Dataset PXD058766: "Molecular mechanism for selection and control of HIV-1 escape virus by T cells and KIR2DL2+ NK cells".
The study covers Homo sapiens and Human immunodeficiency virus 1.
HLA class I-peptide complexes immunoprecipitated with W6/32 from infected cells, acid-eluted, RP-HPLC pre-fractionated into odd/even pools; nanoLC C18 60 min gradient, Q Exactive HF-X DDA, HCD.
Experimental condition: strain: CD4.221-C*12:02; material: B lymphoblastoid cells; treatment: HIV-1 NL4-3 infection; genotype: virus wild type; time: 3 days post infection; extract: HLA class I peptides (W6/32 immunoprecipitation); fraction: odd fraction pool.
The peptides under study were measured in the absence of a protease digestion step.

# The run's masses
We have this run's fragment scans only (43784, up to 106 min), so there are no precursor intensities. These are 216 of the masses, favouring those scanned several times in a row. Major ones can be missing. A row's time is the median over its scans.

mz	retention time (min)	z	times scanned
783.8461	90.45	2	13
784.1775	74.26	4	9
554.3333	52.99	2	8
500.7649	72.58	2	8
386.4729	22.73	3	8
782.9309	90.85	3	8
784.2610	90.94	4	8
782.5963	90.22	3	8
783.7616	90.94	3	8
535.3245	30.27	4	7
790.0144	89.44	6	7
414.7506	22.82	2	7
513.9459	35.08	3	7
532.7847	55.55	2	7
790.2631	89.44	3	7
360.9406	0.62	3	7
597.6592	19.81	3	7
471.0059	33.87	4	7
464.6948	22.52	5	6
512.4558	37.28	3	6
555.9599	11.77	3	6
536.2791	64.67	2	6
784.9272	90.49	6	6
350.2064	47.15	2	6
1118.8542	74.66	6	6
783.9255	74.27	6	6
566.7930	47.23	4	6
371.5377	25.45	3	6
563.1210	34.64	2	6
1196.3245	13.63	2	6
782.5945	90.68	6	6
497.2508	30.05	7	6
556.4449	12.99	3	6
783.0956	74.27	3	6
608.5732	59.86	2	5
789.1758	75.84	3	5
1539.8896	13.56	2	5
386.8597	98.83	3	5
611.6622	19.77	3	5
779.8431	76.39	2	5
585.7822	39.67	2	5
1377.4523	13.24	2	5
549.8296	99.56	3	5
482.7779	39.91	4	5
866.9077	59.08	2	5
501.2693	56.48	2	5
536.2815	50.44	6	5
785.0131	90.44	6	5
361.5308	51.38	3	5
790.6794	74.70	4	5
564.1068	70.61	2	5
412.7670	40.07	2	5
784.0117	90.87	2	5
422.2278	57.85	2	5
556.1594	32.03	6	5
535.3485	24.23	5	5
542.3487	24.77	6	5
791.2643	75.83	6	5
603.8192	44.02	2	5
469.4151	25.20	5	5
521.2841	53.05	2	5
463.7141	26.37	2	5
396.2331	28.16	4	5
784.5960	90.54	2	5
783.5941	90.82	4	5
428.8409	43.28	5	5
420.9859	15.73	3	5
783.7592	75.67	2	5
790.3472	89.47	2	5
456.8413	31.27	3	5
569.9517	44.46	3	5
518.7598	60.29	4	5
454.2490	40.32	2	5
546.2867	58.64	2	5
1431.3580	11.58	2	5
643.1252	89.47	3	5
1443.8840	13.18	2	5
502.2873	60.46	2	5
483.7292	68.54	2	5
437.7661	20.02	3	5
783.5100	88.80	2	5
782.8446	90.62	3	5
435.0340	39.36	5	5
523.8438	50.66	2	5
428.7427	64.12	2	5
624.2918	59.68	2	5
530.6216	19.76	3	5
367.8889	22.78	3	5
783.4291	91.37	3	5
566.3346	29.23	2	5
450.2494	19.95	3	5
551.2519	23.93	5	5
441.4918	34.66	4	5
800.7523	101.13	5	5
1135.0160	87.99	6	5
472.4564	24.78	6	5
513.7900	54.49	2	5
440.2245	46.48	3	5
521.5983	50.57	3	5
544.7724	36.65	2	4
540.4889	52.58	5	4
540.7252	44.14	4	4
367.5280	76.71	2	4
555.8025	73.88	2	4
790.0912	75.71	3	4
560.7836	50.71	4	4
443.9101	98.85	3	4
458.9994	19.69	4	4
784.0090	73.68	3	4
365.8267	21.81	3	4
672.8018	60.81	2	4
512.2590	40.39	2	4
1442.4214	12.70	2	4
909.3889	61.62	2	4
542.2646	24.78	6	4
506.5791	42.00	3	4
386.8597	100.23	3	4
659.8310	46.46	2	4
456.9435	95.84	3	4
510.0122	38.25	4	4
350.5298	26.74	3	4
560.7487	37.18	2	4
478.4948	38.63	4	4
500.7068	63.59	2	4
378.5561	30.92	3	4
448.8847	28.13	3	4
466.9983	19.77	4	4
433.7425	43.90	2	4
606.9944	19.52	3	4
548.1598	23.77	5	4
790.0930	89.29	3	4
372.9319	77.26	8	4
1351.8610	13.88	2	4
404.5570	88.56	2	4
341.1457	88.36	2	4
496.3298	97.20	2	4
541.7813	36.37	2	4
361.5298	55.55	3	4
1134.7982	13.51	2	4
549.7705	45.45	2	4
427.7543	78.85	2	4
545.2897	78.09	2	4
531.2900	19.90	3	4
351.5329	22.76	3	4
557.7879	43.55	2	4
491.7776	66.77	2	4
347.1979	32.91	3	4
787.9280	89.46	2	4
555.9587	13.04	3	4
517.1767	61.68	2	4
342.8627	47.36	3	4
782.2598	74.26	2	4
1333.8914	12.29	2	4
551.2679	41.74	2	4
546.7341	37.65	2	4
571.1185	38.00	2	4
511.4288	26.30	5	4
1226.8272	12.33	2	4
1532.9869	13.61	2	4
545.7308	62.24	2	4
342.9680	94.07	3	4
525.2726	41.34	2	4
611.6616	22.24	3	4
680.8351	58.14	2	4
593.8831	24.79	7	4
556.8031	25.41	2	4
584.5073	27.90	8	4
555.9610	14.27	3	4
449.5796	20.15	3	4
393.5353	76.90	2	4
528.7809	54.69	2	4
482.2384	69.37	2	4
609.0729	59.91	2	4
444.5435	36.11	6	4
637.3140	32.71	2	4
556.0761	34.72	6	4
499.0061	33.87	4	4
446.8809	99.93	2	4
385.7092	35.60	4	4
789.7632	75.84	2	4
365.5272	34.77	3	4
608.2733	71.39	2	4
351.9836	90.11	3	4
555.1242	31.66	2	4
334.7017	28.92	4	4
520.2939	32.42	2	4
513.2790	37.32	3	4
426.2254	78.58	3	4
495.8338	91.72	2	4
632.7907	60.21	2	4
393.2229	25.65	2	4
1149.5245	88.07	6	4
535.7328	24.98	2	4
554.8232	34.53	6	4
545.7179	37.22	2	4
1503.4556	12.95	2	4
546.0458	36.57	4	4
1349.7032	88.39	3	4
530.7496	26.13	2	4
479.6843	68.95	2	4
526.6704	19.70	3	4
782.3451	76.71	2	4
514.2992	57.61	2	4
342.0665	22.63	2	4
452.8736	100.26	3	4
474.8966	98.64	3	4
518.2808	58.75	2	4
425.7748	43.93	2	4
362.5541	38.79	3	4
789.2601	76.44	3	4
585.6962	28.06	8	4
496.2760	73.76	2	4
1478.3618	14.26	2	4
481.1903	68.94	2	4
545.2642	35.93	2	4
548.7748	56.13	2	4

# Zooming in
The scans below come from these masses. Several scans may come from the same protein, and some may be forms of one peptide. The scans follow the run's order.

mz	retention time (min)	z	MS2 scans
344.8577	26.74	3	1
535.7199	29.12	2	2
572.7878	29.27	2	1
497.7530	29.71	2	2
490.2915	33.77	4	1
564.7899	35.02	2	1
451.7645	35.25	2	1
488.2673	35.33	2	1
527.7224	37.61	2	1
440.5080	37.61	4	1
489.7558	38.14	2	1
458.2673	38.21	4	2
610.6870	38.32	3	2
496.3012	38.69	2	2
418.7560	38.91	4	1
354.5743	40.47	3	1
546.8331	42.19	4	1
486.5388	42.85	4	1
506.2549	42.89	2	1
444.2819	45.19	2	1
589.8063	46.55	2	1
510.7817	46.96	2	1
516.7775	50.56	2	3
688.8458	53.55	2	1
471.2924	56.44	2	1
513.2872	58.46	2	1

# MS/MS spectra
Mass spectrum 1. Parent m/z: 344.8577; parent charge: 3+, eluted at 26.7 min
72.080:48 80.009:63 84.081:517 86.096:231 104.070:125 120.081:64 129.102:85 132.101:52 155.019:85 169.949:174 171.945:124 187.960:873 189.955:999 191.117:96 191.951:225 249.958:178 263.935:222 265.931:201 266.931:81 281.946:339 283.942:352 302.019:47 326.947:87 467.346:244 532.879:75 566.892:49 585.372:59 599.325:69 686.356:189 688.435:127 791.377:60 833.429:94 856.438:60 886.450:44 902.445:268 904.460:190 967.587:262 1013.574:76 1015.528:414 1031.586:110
Labelled peaks: {"y1 +L": 132.101, "y5": 599.325, "y6 +S": 686.356, "y7 +F": 833.429, "y8 +A": 904.460, "y8-H2O": 886.450, "immonium K-NH3": 84.081, "immonium L/I": 86.096, "immonium F": 120.081}
Possible sequences:
1. KAFSHRSSL | more likely than not
2. KAFSRSSHL | less likely
Different peptides fit this precursor.
Source protein: Zinc finger protein 181 (ZNF181, Q2M3W8) (or a close relative), if the peptide is right

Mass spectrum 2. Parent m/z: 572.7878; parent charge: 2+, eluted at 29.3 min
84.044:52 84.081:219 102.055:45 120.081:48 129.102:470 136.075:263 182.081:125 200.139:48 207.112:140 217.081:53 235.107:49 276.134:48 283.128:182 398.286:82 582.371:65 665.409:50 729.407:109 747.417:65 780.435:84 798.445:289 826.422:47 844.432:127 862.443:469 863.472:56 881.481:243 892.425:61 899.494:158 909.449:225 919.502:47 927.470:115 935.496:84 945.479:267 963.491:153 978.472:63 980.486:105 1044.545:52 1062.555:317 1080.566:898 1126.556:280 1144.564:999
Labelled peaks: {"y1 +Y": 182.081, "y2 +T": 283.128, "b3 +RLK": 398.286, "b6 +TM(+15.99)T": 747.417, "b7 +D": 862.443, "b8 +T": 963.491, "b5-CH4SO": 582.371, "b6-H2O": 729.407, "b7-CH4SO": 798.445, "b7-H2O": 844.432, "b8-CH4SO": 899.494, "b8-H2O": 945.479, "a8": 935.496, "precursor": 1144.564, "immonium K-NH3": 84.081, "immonium Y": 136.075}
Possible sequences:
1. RLKTM(+15.99)TDTY | almost certain
Source protein: C-C chemokine receptor type 7 (CCR7, P32248)

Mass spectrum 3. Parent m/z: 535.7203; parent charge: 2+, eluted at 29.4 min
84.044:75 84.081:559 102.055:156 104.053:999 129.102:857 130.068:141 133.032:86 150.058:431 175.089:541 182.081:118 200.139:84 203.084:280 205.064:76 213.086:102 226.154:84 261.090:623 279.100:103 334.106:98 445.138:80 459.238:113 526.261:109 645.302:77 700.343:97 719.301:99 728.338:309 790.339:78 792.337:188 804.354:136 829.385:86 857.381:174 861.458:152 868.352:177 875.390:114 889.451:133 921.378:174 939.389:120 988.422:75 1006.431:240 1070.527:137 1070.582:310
Labelled peaks: {"y1 +M": 150.058, "y2 +E": 279.100, "y7": 868.352, "y8 +A": 939.389, "b2 +MA": 203.084, "b4 +KQ": 459.238, "b6 +EG": 645.302, "b7 +M(+15.99)": 792.337, "b8 +E": 921.378, "y2-H2O": 261.090, "y7-CH4SO": 804.354, "y8-CH4SO": 875.390, "b7-CH4SO": 728.338, "b8-CH4SO": 857.381, "a2": 175.089, "int. AK": 200.139, "int. GM(+15.99)": 205.064, "int. EGM(+15.99)": 334.106, "immonium E-H2O": 84.044, "immonium K-NH3": 84.081, "immonium E": 102.055, "immonium M": 104.053}
Possible sequences:
1. MAKQEGM(+15.99)EM | almost certain
Source protein: Hyaluronan mediated motility receptor (HMMR, O75330)

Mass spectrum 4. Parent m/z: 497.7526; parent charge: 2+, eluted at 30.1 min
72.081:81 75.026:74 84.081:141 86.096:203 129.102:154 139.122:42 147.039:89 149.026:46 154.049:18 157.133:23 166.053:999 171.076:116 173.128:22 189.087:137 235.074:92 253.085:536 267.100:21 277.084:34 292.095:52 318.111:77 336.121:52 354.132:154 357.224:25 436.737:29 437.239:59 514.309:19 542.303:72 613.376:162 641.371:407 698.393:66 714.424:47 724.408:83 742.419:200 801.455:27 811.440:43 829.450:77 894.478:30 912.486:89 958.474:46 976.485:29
Labelled peaks: {"y1 +M(+15.99)": 166.053, "y2 +S": 253.085, "y3 +T": 354.132, "b3 +ISR": 357.224, "b5 +NA": 542.303, "b6 +V": 641.371, "b7 +T": 742.419, "b8 +S": 829.450, "y2-CH4SO": 189.087, "y2-H2O": 235.074, "y3-H2O": 336.121, "b7-H2O": 724.408, "b8-H2O": 811.440, "a2": 173.128, "a5": 514.309, "a6": 613.376, "a7": 714.424, "a8": 801.455, "immonium V": 72.081, "immonium L/I": 86.096}
Possible sequences:
1. ISRNAVTSM(+15.99) | almost certain
Source protein: Hyccin (HYCC1, Q9BYI3)

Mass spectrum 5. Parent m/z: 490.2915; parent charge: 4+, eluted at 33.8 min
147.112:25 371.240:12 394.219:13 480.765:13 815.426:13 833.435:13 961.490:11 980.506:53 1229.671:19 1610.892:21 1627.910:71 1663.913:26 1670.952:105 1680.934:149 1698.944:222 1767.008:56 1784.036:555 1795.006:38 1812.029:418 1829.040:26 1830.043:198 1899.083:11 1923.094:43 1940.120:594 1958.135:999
Labelled peaks: {"y1 +K": 147.112, "b3 +RTL": 371.240, "b10": 1229.671, "b13 +RNK": 1627.910, "b14 +A": 1698.944, "b15 +I": 1812.029, "y15-H2O": 1784.036, "b13-NH3": 1610.892, "b14-H2O": 1680.934, "b15-NH3": 1795.006, "a14": 1670.952, "precursor": 1958.135}
Possible sequences:
1. RTLLQARNFERNKAIK | highly likely
Source protein: C-C chemokine receptor type 7 (CCR7, P32248)

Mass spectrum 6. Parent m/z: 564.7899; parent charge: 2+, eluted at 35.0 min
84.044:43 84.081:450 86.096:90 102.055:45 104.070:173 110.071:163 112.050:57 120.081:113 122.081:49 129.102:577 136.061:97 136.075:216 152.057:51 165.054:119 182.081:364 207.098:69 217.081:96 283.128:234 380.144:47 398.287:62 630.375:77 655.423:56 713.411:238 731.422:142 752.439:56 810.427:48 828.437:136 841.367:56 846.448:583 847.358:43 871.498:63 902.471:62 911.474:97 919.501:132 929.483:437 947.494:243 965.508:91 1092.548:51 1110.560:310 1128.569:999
Compared with scan 2, this peptide measures about 16.00 Da lighter. The peaks in common include scan 2's b3, y1 and y2. Moved by the same mass: that scan's b6 to 731.422, b7 to 846.448, b8 to 947.494.
Labelled peaks: {"y1 +Y": 182.081, "y2 +T": 283.128, "b3 +RLK": 398.287, "b5 +TM": 630.375, "b6 +T": 731.422, "b7 +D": 846.448, "b8 +T": 947.494, "y3-H2O": 380.144, "y7-H2O": 841.367, "b6-H2O": 713.411, "b7-H2O": 828.437, "b8-H2O": 929.483, "a8": 919.501, "precursor": 1128.569, "int. TD": 217.081, "immonium K-NH3": 84.081, "immonium L/I": 86.096, "immonium Y": 136.075}
Possible sequences:
1. RLKTMTDTY | almost certain
Source protein: C-C chemokine receptor type 7 (CCR7, P32248)

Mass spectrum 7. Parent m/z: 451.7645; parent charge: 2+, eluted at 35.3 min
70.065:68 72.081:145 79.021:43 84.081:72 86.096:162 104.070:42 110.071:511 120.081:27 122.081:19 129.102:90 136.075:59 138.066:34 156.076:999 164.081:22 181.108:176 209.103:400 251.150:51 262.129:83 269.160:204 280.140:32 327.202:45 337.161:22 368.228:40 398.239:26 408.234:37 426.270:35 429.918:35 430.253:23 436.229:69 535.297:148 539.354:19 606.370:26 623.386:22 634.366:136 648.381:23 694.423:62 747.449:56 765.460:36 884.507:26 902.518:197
Labelled peaks: {"y1 +H": 156.076, "y2 +I": 269.160, "y3 +V": 368.228, "b5": 436.229, "b6 +V": 535.297, "b7 +V": 634.366, "b8 +I": 747.449, "y1-H2O": 138.066, "y2-H2O": 251.150, "a5": 408.234, "a7": 606.370, "precursor": 902.518, "int. AH-CO": 181.108, "int. AH": 209.103, "int. AGAH": 337.161, "immonium V": 72.081, "immonium L/I": 86.096, "immonium H": 110.071}
Possible sequences:
1. VAGAHVVIH | highly likely
Source protein: 3 beta-hydroxysteroid dehydrogenase type 7 (HSD3B7, Q9H2F3)

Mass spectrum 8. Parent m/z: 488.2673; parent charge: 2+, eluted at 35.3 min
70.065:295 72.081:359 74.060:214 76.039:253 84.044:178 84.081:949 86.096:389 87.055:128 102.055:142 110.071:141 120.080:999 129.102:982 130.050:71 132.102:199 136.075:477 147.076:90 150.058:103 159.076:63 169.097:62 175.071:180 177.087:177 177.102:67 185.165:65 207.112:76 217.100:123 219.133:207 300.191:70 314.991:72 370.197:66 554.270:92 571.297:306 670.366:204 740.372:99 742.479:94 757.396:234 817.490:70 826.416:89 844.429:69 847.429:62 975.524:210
Labelled peaks: {"y1 +L": 132.102, "y2 +S": 219.133, "y8": 847.429, "b5": 571.297, "b6 +V": 670.366, "b7 +S": 757.396, "b8 +S": 844.429, "b5-NH3": 554.270, "b7-NH3": 740.372, "b7-H2O^2": 370.197, "b8-H2O": 826.416, "precursor": 975.524, "int. SS-CO": 147.076, "int. SS": 175.071, "immonium V": 72.081, "immonium K-NH3": 84.081, "immonium L/I": 86.096, "immonium H": 110.071, "immonium F": 120.080}
Possible sequences:
1. KAFSHVSSL | almost certain
Source protein: Zinc finger protein 181 (ZNF181, Q2M3W8)

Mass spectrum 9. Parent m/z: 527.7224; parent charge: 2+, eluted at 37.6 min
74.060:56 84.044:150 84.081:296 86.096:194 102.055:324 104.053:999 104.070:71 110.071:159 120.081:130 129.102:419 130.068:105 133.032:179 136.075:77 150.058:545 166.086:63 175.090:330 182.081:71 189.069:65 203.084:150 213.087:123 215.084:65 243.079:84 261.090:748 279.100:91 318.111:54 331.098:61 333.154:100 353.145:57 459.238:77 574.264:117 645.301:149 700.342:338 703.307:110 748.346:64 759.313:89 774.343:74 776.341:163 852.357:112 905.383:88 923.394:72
Against scan 3, the neutral mass is about 16.00 Da lighter. Shared peaks include scan 3's b2, b4, b6, y1 and y2. Shifted by that mass: scan 3's b7 to 776.341, b8 to 905.383, y7 to 852.357, y8 to 923.394.
Labelled peaks: {"y1 +M": 150.058, "y2 +E": 279.100, "y7": 852.357, "y8 +A": 923.394, "b2 +MA": 203.084, "b4 +KQ": 459.238, "b6 +EG": 645.301, "b7 +M": 776.341, "b8 +E": 905.383, "y2-H2O": 261.090, "b7-NH3": 759.313, "a2": 175.090, "a7": 748.346, "int. GM": 189.069, "int. EGM": 318.111, "immonium E-H2O": 84.044, "immonium K-NH3": 84.081, "immonium E": 102.055, "immonium M": 104.053}
Possible sequences:
1. MAKQEGMEM | almost certain
Source protein: Hyaluronan mediated motility receptor (HMMR, O75330)

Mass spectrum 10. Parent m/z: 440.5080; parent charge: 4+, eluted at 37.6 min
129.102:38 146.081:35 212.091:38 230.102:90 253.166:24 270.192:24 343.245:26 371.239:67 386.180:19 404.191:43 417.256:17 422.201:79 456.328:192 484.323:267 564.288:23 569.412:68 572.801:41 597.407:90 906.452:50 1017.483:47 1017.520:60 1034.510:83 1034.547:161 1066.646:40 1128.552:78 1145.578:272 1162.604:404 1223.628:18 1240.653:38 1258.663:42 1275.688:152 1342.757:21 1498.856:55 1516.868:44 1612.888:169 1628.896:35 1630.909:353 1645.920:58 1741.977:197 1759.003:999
Labelled peaks: {"y3 +RNK": 417.256, "y8": 1034.547, "y9 +Q": 1162.604, "y10 +L": 1275.688, "y13 +RTL": 1645.920, "b2 +IR": 270.192, "b3 +T": 371.239, "b4 +L": 484.323, "b5 +L": 597.407, "b9": 1066.646, "b11 +FE": 1342.757, "b12 +R": 1498.856, "b13 +N": 1612.888, "y1-H2O": 129.102, "y8-NH3": 1017.520, "y9-NH3": 1145.578, "y9-H2O^2": 572.801, "y10-NH3": 1258.663, "y13-NH3": 1628.896, "b2-NH3": 253.166, "a3": 343.245, "a4": 456.328, "a5": 569.412, "precursor": 1759.003}
Possible sequences:
1. IRTLLQARNFERNK | almost certain
Source protein: C-C chemokine receptor type 7 (CCR7, P32248)

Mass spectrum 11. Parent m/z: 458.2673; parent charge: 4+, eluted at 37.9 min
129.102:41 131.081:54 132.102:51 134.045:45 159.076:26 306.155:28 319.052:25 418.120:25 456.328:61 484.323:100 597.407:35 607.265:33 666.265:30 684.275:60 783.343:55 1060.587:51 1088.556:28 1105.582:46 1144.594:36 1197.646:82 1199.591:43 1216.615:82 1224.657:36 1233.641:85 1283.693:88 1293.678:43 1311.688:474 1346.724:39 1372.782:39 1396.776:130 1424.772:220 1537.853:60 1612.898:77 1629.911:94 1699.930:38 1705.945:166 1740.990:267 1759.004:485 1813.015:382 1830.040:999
Compared with scan 10, this peptide measures about 71.04 Da heavier. Recurring here: that scan's b4, b5 and b13. Shifted by that mass: scan 10's y8 to 1105.582 (y9 here), y9 to 1233.641 (y10 here), y10 to 1346.724 (y11 here).
Labelled peaks: {"y9": 1105.582, "y10 +Q": 1233.641, "y11 +L": 1346.724, "b4": 484.323, "b5 +L": 597.407, "b13": 1612.898, "b14 +K": 1740.990, "y9-NH3": 1088.556, "y10-NH3": 1216.615, "y14-NH3": 1699.930, "a4": 456.328, "precursor": 1830.040}
Possible sequences:
1. IRTLLQARNFERNKA | highly likely
Source protein: C-C chemokine receptor type 7 (CCR7, P32248)

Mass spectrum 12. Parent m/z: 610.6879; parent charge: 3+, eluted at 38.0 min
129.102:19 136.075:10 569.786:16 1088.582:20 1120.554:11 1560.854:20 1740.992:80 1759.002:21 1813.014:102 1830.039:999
Labelled peaks: {"y13": 1560.854, "b14": 1740.992, "precursor": 1830.039}
Possible sequences:
1. IRTLLQARNFERNKA | about even
Source protein: C-C chemokine receptor type 7 (CCR7, P32248), if the peptide is right

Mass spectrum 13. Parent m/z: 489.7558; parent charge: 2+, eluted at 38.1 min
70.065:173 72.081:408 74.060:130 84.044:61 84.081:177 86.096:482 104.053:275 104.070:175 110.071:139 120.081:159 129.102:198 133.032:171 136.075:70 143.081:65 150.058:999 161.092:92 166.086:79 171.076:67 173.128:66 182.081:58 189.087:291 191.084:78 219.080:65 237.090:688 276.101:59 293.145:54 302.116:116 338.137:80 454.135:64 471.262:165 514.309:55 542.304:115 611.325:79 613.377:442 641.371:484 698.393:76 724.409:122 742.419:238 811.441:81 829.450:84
Compared with scan 4, this peptide measures about 15.99 Da lighter. Recurring here: scan 4's b5, b6, b7 and b8. Shifted by that mass: that scan's y1 to 150.058, y2 to 237.090, y3 to 338.137.
Labelled peaks: {"y1 +M": 150.058, "y2 +S": 237.090, "y3 +T": 338.137, "b4": 471.262, "b5 +A": 542.304, "b6 +V": 641.371, "b7 +T": 742.419, "b8 +S": 829.450, "y2-H2O": 219.080, "b7-H2O": 724.409, "b8-H2O": 811.441, "a2": 173.128, "a5": 514.309, "a6": 613.377, "int. TS-CO": 161.092, "int. TS-H2O": 171.076, "int. TS": 189.087, "immonium V": 72.081, "immonium T": 74.060, "immonium L/I": 86.096, "immonium M": 104.053}
Possible sequences:
1. ISRNAVTSM | almost certain
Source protein: Hyccin (HYCC1, Q9BYI3)

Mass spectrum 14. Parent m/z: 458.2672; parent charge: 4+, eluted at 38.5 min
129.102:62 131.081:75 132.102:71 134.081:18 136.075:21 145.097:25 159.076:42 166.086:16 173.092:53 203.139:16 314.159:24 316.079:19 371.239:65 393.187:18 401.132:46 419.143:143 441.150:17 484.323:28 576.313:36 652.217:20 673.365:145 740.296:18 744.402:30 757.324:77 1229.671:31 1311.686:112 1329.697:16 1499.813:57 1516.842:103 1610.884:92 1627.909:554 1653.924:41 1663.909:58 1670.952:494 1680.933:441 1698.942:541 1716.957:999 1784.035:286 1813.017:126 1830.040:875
Compared with scan 5, this peptide measures about 128.10 Da lighter. The peaks in common include that scan's b3, b10, b13 and b14.
Labelled peaks: {"y1 +I": 132.102, "y2 +A": 203.139, "b3 +RTL": 371.239, "b4 +L": 484.323, "b10": 1229.671, "b12 +RN": 1499.813, "b13 +K": 1627.909, "b14 +A": 1698.942, "y11-NH3": 1329.697, "b13-NH3": 1610.884, "b14-H2O": 1680.933, "a14": 1670.952, "precursor": 1830.040}
Possible sequences:
1. RTLLQARNFERNKAI | highly likely
Source protein: C-C chemokine receptor type 7 (CCR7, P32248)

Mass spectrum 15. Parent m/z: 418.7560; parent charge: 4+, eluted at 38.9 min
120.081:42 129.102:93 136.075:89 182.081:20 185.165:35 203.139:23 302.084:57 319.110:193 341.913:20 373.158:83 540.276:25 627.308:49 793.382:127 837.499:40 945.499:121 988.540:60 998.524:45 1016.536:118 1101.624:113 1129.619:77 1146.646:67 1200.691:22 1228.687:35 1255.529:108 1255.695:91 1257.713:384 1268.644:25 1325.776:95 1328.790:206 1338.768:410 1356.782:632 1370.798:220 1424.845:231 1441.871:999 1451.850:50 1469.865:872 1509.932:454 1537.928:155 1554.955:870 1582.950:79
Labelled peaks: {"y2 +IA": 203.139, "b7": 945.499, "b8 +A": 1016.536, "b9 +I": 1129.619, "b10 +K": 1257.713, "b11 +V": 1356.782, "b12 +I": 1469.865, "b13 +I": 1582.950, "b8-H2O": 998.524, "b11-H2O": 1338.768, "b12-H2O": 1451.850, "a8": 988.540, "a9": 1101.624, "a11": 1328.790, "a12": 1441.871, "a13": 1554.955, "immonium F": 120.081}
Possible sequences:
1. RNFERNKAIKVIIA | almost certain
Source protein: C-C chemokine receptor type 7 (CCR7, P32248)

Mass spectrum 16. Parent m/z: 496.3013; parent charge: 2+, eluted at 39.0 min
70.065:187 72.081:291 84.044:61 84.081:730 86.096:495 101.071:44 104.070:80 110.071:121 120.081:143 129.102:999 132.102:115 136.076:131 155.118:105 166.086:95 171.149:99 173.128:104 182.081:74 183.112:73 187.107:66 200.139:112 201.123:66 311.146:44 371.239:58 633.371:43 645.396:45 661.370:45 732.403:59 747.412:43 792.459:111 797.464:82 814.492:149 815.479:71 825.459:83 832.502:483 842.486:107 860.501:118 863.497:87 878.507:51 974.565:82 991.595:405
Labelled peaks: {"y1 +L": 132.102, "y6": 645.396, "y7 +F": 792.459, "y8 +A": 863.497, "b2 +KA": 200.139, "b7": 747.412, "b8 +I": 860.501, "b2-NH3": 183.112, "b8-H2O": 842.486, "a8": 832.502, "precursor": 991.595, "immonium Q-NH3": 84.044, "immonium K-NH3": 84.081, "immonium L/I": 86.096, "immonium Q": 101.071, "immonium F": 120.081}
Possible sequences:
1. KAFGKQSIL | about even
2. KAFSINAKL | about even
3. KAFKQGSLL | less likely
Different peptides fit this precursor.
Source protein: Zinc finger protein 181 (ZNF181, Q2M3W8) (or a close relative), if the peptide is right

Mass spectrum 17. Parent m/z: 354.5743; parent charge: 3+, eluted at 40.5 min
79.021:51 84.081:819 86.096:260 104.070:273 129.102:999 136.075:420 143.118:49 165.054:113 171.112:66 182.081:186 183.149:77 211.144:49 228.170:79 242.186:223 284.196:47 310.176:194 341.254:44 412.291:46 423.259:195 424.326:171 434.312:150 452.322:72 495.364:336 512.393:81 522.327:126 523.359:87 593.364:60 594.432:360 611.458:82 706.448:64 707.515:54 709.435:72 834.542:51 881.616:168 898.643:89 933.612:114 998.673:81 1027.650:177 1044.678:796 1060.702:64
Labelled peaks: {"y1 +Y": 182.081, "y2 +K": 310.176, "y3 +L": 423.259, "y4 +V": 522.327, "y5 +A": 593.364, "y6 +L": 706.448, "y7 +K": 834.542, "y8 +V": 933.612, "b2 +KV": 228.170, "b2-NH3": 211.144, "b4-NH3": 452.322, "b5-NH3": 523.359, "int. LAV": 284.196, "int. VKL": 341.254, "int. VKLA": 412.291, "immonium K-NH3": 84.081, "immonium L/I": 86.096, "immonium Y": 136.075}
Possible sequences:
1. KVKLAVLKY | almost certain
Source protein: Ubiquitin-ribosomal protein eS31 fusion protein (RPS27A, P62979)

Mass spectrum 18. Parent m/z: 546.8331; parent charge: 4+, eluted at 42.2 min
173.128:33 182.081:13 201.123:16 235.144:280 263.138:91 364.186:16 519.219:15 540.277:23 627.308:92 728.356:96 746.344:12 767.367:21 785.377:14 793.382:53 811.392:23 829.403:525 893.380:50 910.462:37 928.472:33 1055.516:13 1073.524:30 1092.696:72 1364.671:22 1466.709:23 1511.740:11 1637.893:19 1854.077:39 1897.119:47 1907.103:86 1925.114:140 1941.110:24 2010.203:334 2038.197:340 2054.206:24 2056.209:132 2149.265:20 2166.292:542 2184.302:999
Labelled peaks: no assignments
Possible sequences: no reliable match
Seems to contain ions of: YVTTSTRTY, charge 2, m/z 546.27; its peaks: y1 182.081, b2 263.138, b3 364.186, y4 540.277, y5 627.308, y6 728.356, y7 829.403, b8 910.462, y8 928.472

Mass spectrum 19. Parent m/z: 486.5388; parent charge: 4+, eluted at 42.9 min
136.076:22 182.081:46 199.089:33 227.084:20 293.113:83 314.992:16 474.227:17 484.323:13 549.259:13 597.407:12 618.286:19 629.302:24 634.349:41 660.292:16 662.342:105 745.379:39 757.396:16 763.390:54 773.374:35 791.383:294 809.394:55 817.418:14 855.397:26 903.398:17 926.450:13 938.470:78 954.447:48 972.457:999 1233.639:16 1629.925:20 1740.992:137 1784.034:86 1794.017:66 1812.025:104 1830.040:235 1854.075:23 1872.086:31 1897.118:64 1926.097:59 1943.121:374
Compared with scan 11, the neutral mass is about 113.09 Da heavier. Shared peaks include that scan's b4, b5 and b14.
Labelled peaks: {"y15": 1830.040, "b4": 484.323, "b5 +L": 597.407, "b14": 1740.992, "b15 +A": 1812.025, "b15-H2O": 1794.017, "a15": 1784.034, "precursor": 1943.121}
Possible sequences:
1. IRTLLQARNFERNKAI | highly likely
Source protein: C-C chemokine receptor type 7 (CCR7, P32248)

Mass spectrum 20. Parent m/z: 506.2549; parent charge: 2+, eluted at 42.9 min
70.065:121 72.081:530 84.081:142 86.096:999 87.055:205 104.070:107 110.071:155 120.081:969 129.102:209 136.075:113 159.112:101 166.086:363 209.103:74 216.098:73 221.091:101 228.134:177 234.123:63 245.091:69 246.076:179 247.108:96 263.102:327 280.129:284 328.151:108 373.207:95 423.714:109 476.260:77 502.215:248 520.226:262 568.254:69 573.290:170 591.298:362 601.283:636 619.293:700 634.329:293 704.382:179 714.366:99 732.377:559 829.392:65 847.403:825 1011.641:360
Labelled peaks: {"y1 +F": 166.086, "y2 +N": 280.129, "b2 +HA": 209.103, "b5 +HSS": 520.226, "b6 +V": 619.293, "b7 +L": 732.377, "b8^2 +N": 423.714, "y2-NH3": 263.102, "b3-H2O": 328.151, "b5-H2O": 502.215, "b6-H2O": 601.283, "b7-H2O": 714.366, "b8-NH3": 829.392, "a6": 591.298, "a7": 704.382, "int. LN": 228.134, "immonium V": 72.081, "immonium L/I": 86.096, "immonium N": 87.055, "immonium H": 110.071, "immonium F": 120.081}
Possible sequences:
1. HAHSSVLNF | almost certain
Source protein: Nuclear pore membrane glycoprotein 210 (NUP210, Q8TEM1)

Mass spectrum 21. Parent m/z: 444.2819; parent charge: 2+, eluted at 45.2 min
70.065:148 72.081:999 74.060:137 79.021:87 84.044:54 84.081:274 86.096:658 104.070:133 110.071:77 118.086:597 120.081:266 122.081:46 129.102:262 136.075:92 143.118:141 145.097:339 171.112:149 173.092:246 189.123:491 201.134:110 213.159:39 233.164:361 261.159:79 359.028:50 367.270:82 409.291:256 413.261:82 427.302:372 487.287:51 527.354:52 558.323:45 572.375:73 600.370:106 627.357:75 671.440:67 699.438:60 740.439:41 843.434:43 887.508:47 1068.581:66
Labelled peaks: {"y1 +V": 118.086, "y2 +A": 189.123, "b2 +TA": 173.092, "b5 +SKV": 487.287, "b6 +I": 600.370, "b7 +V": 699.438, "y2-H2O": 171.112, "a1": 74.060, "a2": 145.097, "a6": 572.375, "a7": 671.440, "int. VI": 213.159, "immonium V": 72.081, "immonium K-NH3": 84.081, "immonium L/I": 86.096}
Possible sequences:
1. TASKVIVAV | almost certain
Source protein: Nuclear pore membrane glycoprotein 210 (NUP210, Q8TEM1)

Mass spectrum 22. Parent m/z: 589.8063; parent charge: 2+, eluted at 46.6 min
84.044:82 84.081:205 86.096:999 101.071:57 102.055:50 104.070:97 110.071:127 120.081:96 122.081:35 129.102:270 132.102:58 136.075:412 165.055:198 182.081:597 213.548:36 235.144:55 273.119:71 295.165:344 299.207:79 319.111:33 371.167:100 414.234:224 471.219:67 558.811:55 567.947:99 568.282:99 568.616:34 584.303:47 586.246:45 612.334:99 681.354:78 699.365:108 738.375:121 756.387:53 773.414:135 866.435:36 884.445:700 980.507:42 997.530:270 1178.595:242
Labelled peaks: {"y1 +Y": 182.081, "y2 +L": 295.165, "b3 +KAV": 299.207, "b4 +D": 414.234, "b6 +PT": 612.334, "b7 +S": 699.365, "b8 +G": 756.387, "b9 +Q": 884.445, "b10 +L": 997.530, "b7-H2O": 681.354, "b8-H2O": 738.375, "b9-H2O": 866.435, "b10-NH3": 980.507, "precursor": 1178.595, "int. SGQ": 273.119, "int. PTSGQ": 471.219, "int. PTSGQL": 584.303, "immonium Q-NH3": 84.044, "immonium K-NH3": 84.081, "immonium L/I": 86.096, "immonium Q": 101.071, "immonium Y": 136.075}
Possible sequences:
1. KAVDPTSGQLY | almost certain
Source protein: Nuclear pore membrane glycoprotein 210 (NUP210, Q8TEM1)

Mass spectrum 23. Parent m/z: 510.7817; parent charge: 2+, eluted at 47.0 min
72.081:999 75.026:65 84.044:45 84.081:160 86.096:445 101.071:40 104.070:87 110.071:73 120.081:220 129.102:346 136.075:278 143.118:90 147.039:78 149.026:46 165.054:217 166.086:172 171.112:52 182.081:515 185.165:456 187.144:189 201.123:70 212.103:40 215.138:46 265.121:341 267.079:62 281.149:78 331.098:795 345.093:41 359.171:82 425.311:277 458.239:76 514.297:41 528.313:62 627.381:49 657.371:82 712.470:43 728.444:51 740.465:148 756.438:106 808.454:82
Labelled peaks: {"y2 +VM(+15.99)": 265.121, "b2 +VA": 171.112, "b6": 657.371, "b7 +V": 756.438, "y2-CH4SO": 201.123, "a2": 143.118, "a7": 728.444, "int. PNF": 359.171, "int. PNFV": 458.239, "immonium V": 72.081, "immonium K-NH3": 84.081, "immonium F": 120.081}
Possible sequences:
1. VAKPNFVVM(+15.99) | highly likely
Source protein: N-alpha-acetyltransferase 35, NatC auxiliary subunit (NAA35, Q5VZE5)

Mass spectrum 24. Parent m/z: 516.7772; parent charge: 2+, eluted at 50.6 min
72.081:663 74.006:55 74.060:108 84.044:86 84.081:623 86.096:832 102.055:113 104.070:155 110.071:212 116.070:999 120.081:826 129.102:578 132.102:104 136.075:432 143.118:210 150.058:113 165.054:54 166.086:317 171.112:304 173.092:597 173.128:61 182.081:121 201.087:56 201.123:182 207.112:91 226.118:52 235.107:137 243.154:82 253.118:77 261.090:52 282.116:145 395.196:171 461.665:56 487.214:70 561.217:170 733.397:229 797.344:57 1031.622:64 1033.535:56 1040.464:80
Labelled peaks: {"y1 +F": 166.086, "y2 +S": 253.118, "y6": 733.397, "b2 +VA": 171.112, "y2-H2O": 235.107, "a2": 143.118, "immonium V": 72.081, "immonium E-H2O": 84.044, "immonium L/I": 86.096, "immonium E": 102.055, "immonium F": 120.081}
Possible sequences:
1. VAEPRNLSF | highly likely
Source protein: Signal transducer and activator of transcription 1-alpha/beta (STAT1, P42224)

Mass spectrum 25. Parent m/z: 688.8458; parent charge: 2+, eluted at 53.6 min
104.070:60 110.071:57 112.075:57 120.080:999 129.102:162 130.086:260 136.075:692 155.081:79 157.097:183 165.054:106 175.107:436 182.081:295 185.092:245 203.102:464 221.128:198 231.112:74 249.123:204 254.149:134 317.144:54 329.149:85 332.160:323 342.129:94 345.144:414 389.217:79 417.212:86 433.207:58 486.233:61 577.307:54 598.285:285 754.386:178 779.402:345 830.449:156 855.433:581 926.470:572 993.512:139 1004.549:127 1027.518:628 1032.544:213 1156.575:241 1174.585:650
Labelled peaks: {"y1 +Y": 182.081, "y2 +Y": 345.144, "y5 +PGV": 598.285, "y6 +R": 754.386, "y7 +T": 855.433, "y8 +A": 926.470, "y9 +T": 1027.518, "y10 +F": 1174.585, "b2 +TT": 203.102, "b7": 779.402, "b10 +PGV": 1032.544, "y10-H2O": 1156.575, "b2-H2O": 185.092, "b3-H2O": 332.160, "b4-H2O": 433.207, "a2": 175.107, "a10": 1004.549, "int. GV-CO": 129.102, "int. PG": 155.081, "int. GV": 157.097, "int. TF-CO": 221.128, "int. TF-H2O": 231.112, "int. TF": 249.123, "int. PGV": 254.149, "int. PGVY": 417.212, "immonium F": 120.080, "immonium Y": 136.075}
Possible sequences:
1. TTFTATRPGVYY | almost certain
Source protein: Cytochrome c oxidase subunit 2 (MT-CO2, P00403)

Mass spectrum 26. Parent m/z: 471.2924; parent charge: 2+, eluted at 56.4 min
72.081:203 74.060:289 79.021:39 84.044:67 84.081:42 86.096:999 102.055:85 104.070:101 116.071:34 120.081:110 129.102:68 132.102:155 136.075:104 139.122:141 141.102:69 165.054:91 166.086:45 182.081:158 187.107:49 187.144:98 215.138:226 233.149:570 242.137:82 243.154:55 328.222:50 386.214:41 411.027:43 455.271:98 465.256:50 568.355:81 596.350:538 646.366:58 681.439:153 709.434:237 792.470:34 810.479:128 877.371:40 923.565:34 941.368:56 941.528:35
Labelled peaks: {"y1 +L": 132.102, "y2 +T": 233.149, "b4": 386.214, "b5^2 +P": 242.137, "b6 +I": 596.350, "b7 +I": 709.434, "b8 +T": 810.479, "y2-H2O": 215.138, "y3-H2O": 328.222, "b5-H2O": 465.256, "b8-H2O": 792.470, "a6": 568.355, "a7": 681.439, "immonium T": 74.060, "immonium L/I": 86.096}
Possible sequences:
1. RAASPIITL | almost certain
Source protein: Nuclear pore membrane glycoprotein 210 (NUP210, Q8TEM1)

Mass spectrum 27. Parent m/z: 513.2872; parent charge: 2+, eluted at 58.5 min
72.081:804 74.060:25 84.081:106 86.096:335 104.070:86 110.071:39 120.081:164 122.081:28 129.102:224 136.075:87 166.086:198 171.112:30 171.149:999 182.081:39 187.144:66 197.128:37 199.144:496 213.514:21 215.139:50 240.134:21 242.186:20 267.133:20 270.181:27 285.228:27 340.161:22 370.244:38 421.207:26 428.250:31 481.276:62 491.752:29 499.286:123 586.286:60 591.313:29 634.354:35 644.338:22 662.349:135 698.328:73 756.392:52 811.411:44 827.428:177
Labelled peaks: {"y1 +F": 166.086, "y4 +KEY": 586.286, "y6 +GI": 756.392, "y7 +A": 827.428, "b2 +VV": 199.144, "b3 +A": 270.181, "a2": 171.149, "a3": 242.186, "int. VA": 171.112, "int. AGIK": 370.244, "int. KEY": 421.207, "int. GIKE": 428.250, "immonium V": 72.081, "immonium K-NH3": 84.081, "immonium L/I": 86.096, "immonium F": 120.081, "immonium Y": 136.075}
Possible sequences:
1. VVAGIKEYF | almost certain
Source protein: Mortality factor 4-like protein 1 (MORF4L1, Q9UBU8) (or a close relative)

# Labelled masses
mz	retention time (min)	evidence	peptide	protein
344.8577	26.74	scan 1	KAFSHRSSL (uncertain)	ZNF181 (or a close relative), if the peptide is right
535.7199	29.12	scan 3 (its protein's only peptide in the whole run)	MAKQEGM(+15.99)EM	HMMR (rests on one peptide)
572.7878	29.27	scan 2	RLKTM(+15.99)TDTY	CCR7
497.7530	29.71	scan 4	ISRNAVTSM(+15.99)	HYCC1
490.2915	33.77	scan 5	RTLLQARNFERNKAIK	CCR7
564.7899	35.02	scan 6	RLKTMTDTY	CCR7
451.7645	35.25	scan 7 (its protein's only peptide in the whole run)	VAGAHVVIH	HSD3B7 (rests on one peptide)
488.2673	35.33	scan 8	KAFSHVSSL	ZNF181
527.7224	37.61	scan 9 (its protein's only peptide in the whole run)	MAKQEGMEM	HMMR (rests on one peptide)
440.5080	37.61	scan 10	IRTLLQARNFERNK	CCR7
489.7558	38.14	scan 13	ISRNAVTSM	HYCC1
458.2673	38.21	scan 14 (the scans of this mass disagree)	RTLLQARNFERNKAI	CCR7
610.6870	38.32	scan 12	IRTLLQARNFERNKA (uncertain)	CCR7, if the peptide is right
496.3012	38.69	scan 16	KAFGKQSIL (only a guess)	ZNF181 (or a close relative), if the peptide is right
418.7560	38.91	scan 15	RNFERNKAIKVIIA	CCR7
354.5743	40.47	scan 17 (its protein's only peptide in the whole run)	KVKLAVLKY	RPS27A (rests on one peptide)
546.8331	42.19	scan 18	not assigned	-
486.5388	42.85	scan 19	IRTLLQARNFERNKAI	CCR7
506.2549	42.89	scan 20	HAHSSVLNF	NUP210
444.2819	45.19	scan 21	TASKVIVAV	NUP210
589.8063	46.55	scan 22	KAVDPTSGQLY	NUP210
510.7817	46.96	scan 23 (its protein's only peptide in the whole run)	VAKPNFVVM(+15.99)	NAA35 (rests on one peptide)
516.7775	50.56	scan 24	VAEPRNLSF	STAT1
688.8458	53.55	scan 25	TTFTATRPGVYY	MT-CO2
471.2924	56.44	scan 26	RAASPIITL	NUP210
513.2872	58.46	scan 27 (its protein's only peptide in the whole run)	VVAGIKEYF	MORF4L1 (or a close relative) (rests on one peptide)

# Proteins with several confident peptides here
- Scans 2, 5, 6, 10, 11, 14, 15 and 19: 7 peptides of C-C chemokine receptor type 7 (CCR7, P32248). These scans cover residues 88-96 and 247-267 of its 378 residues. Scan 12 may belong here too.
- Scans 20, 21, 22 and 26: 4 peptides of Nuclear pore membrane glycoprotein 210 (NUP210, Q8TEM1). These scans cover residues 1022-1030, 1258-1268, 1417-1425 and 1573-1581 of its 1887 residues.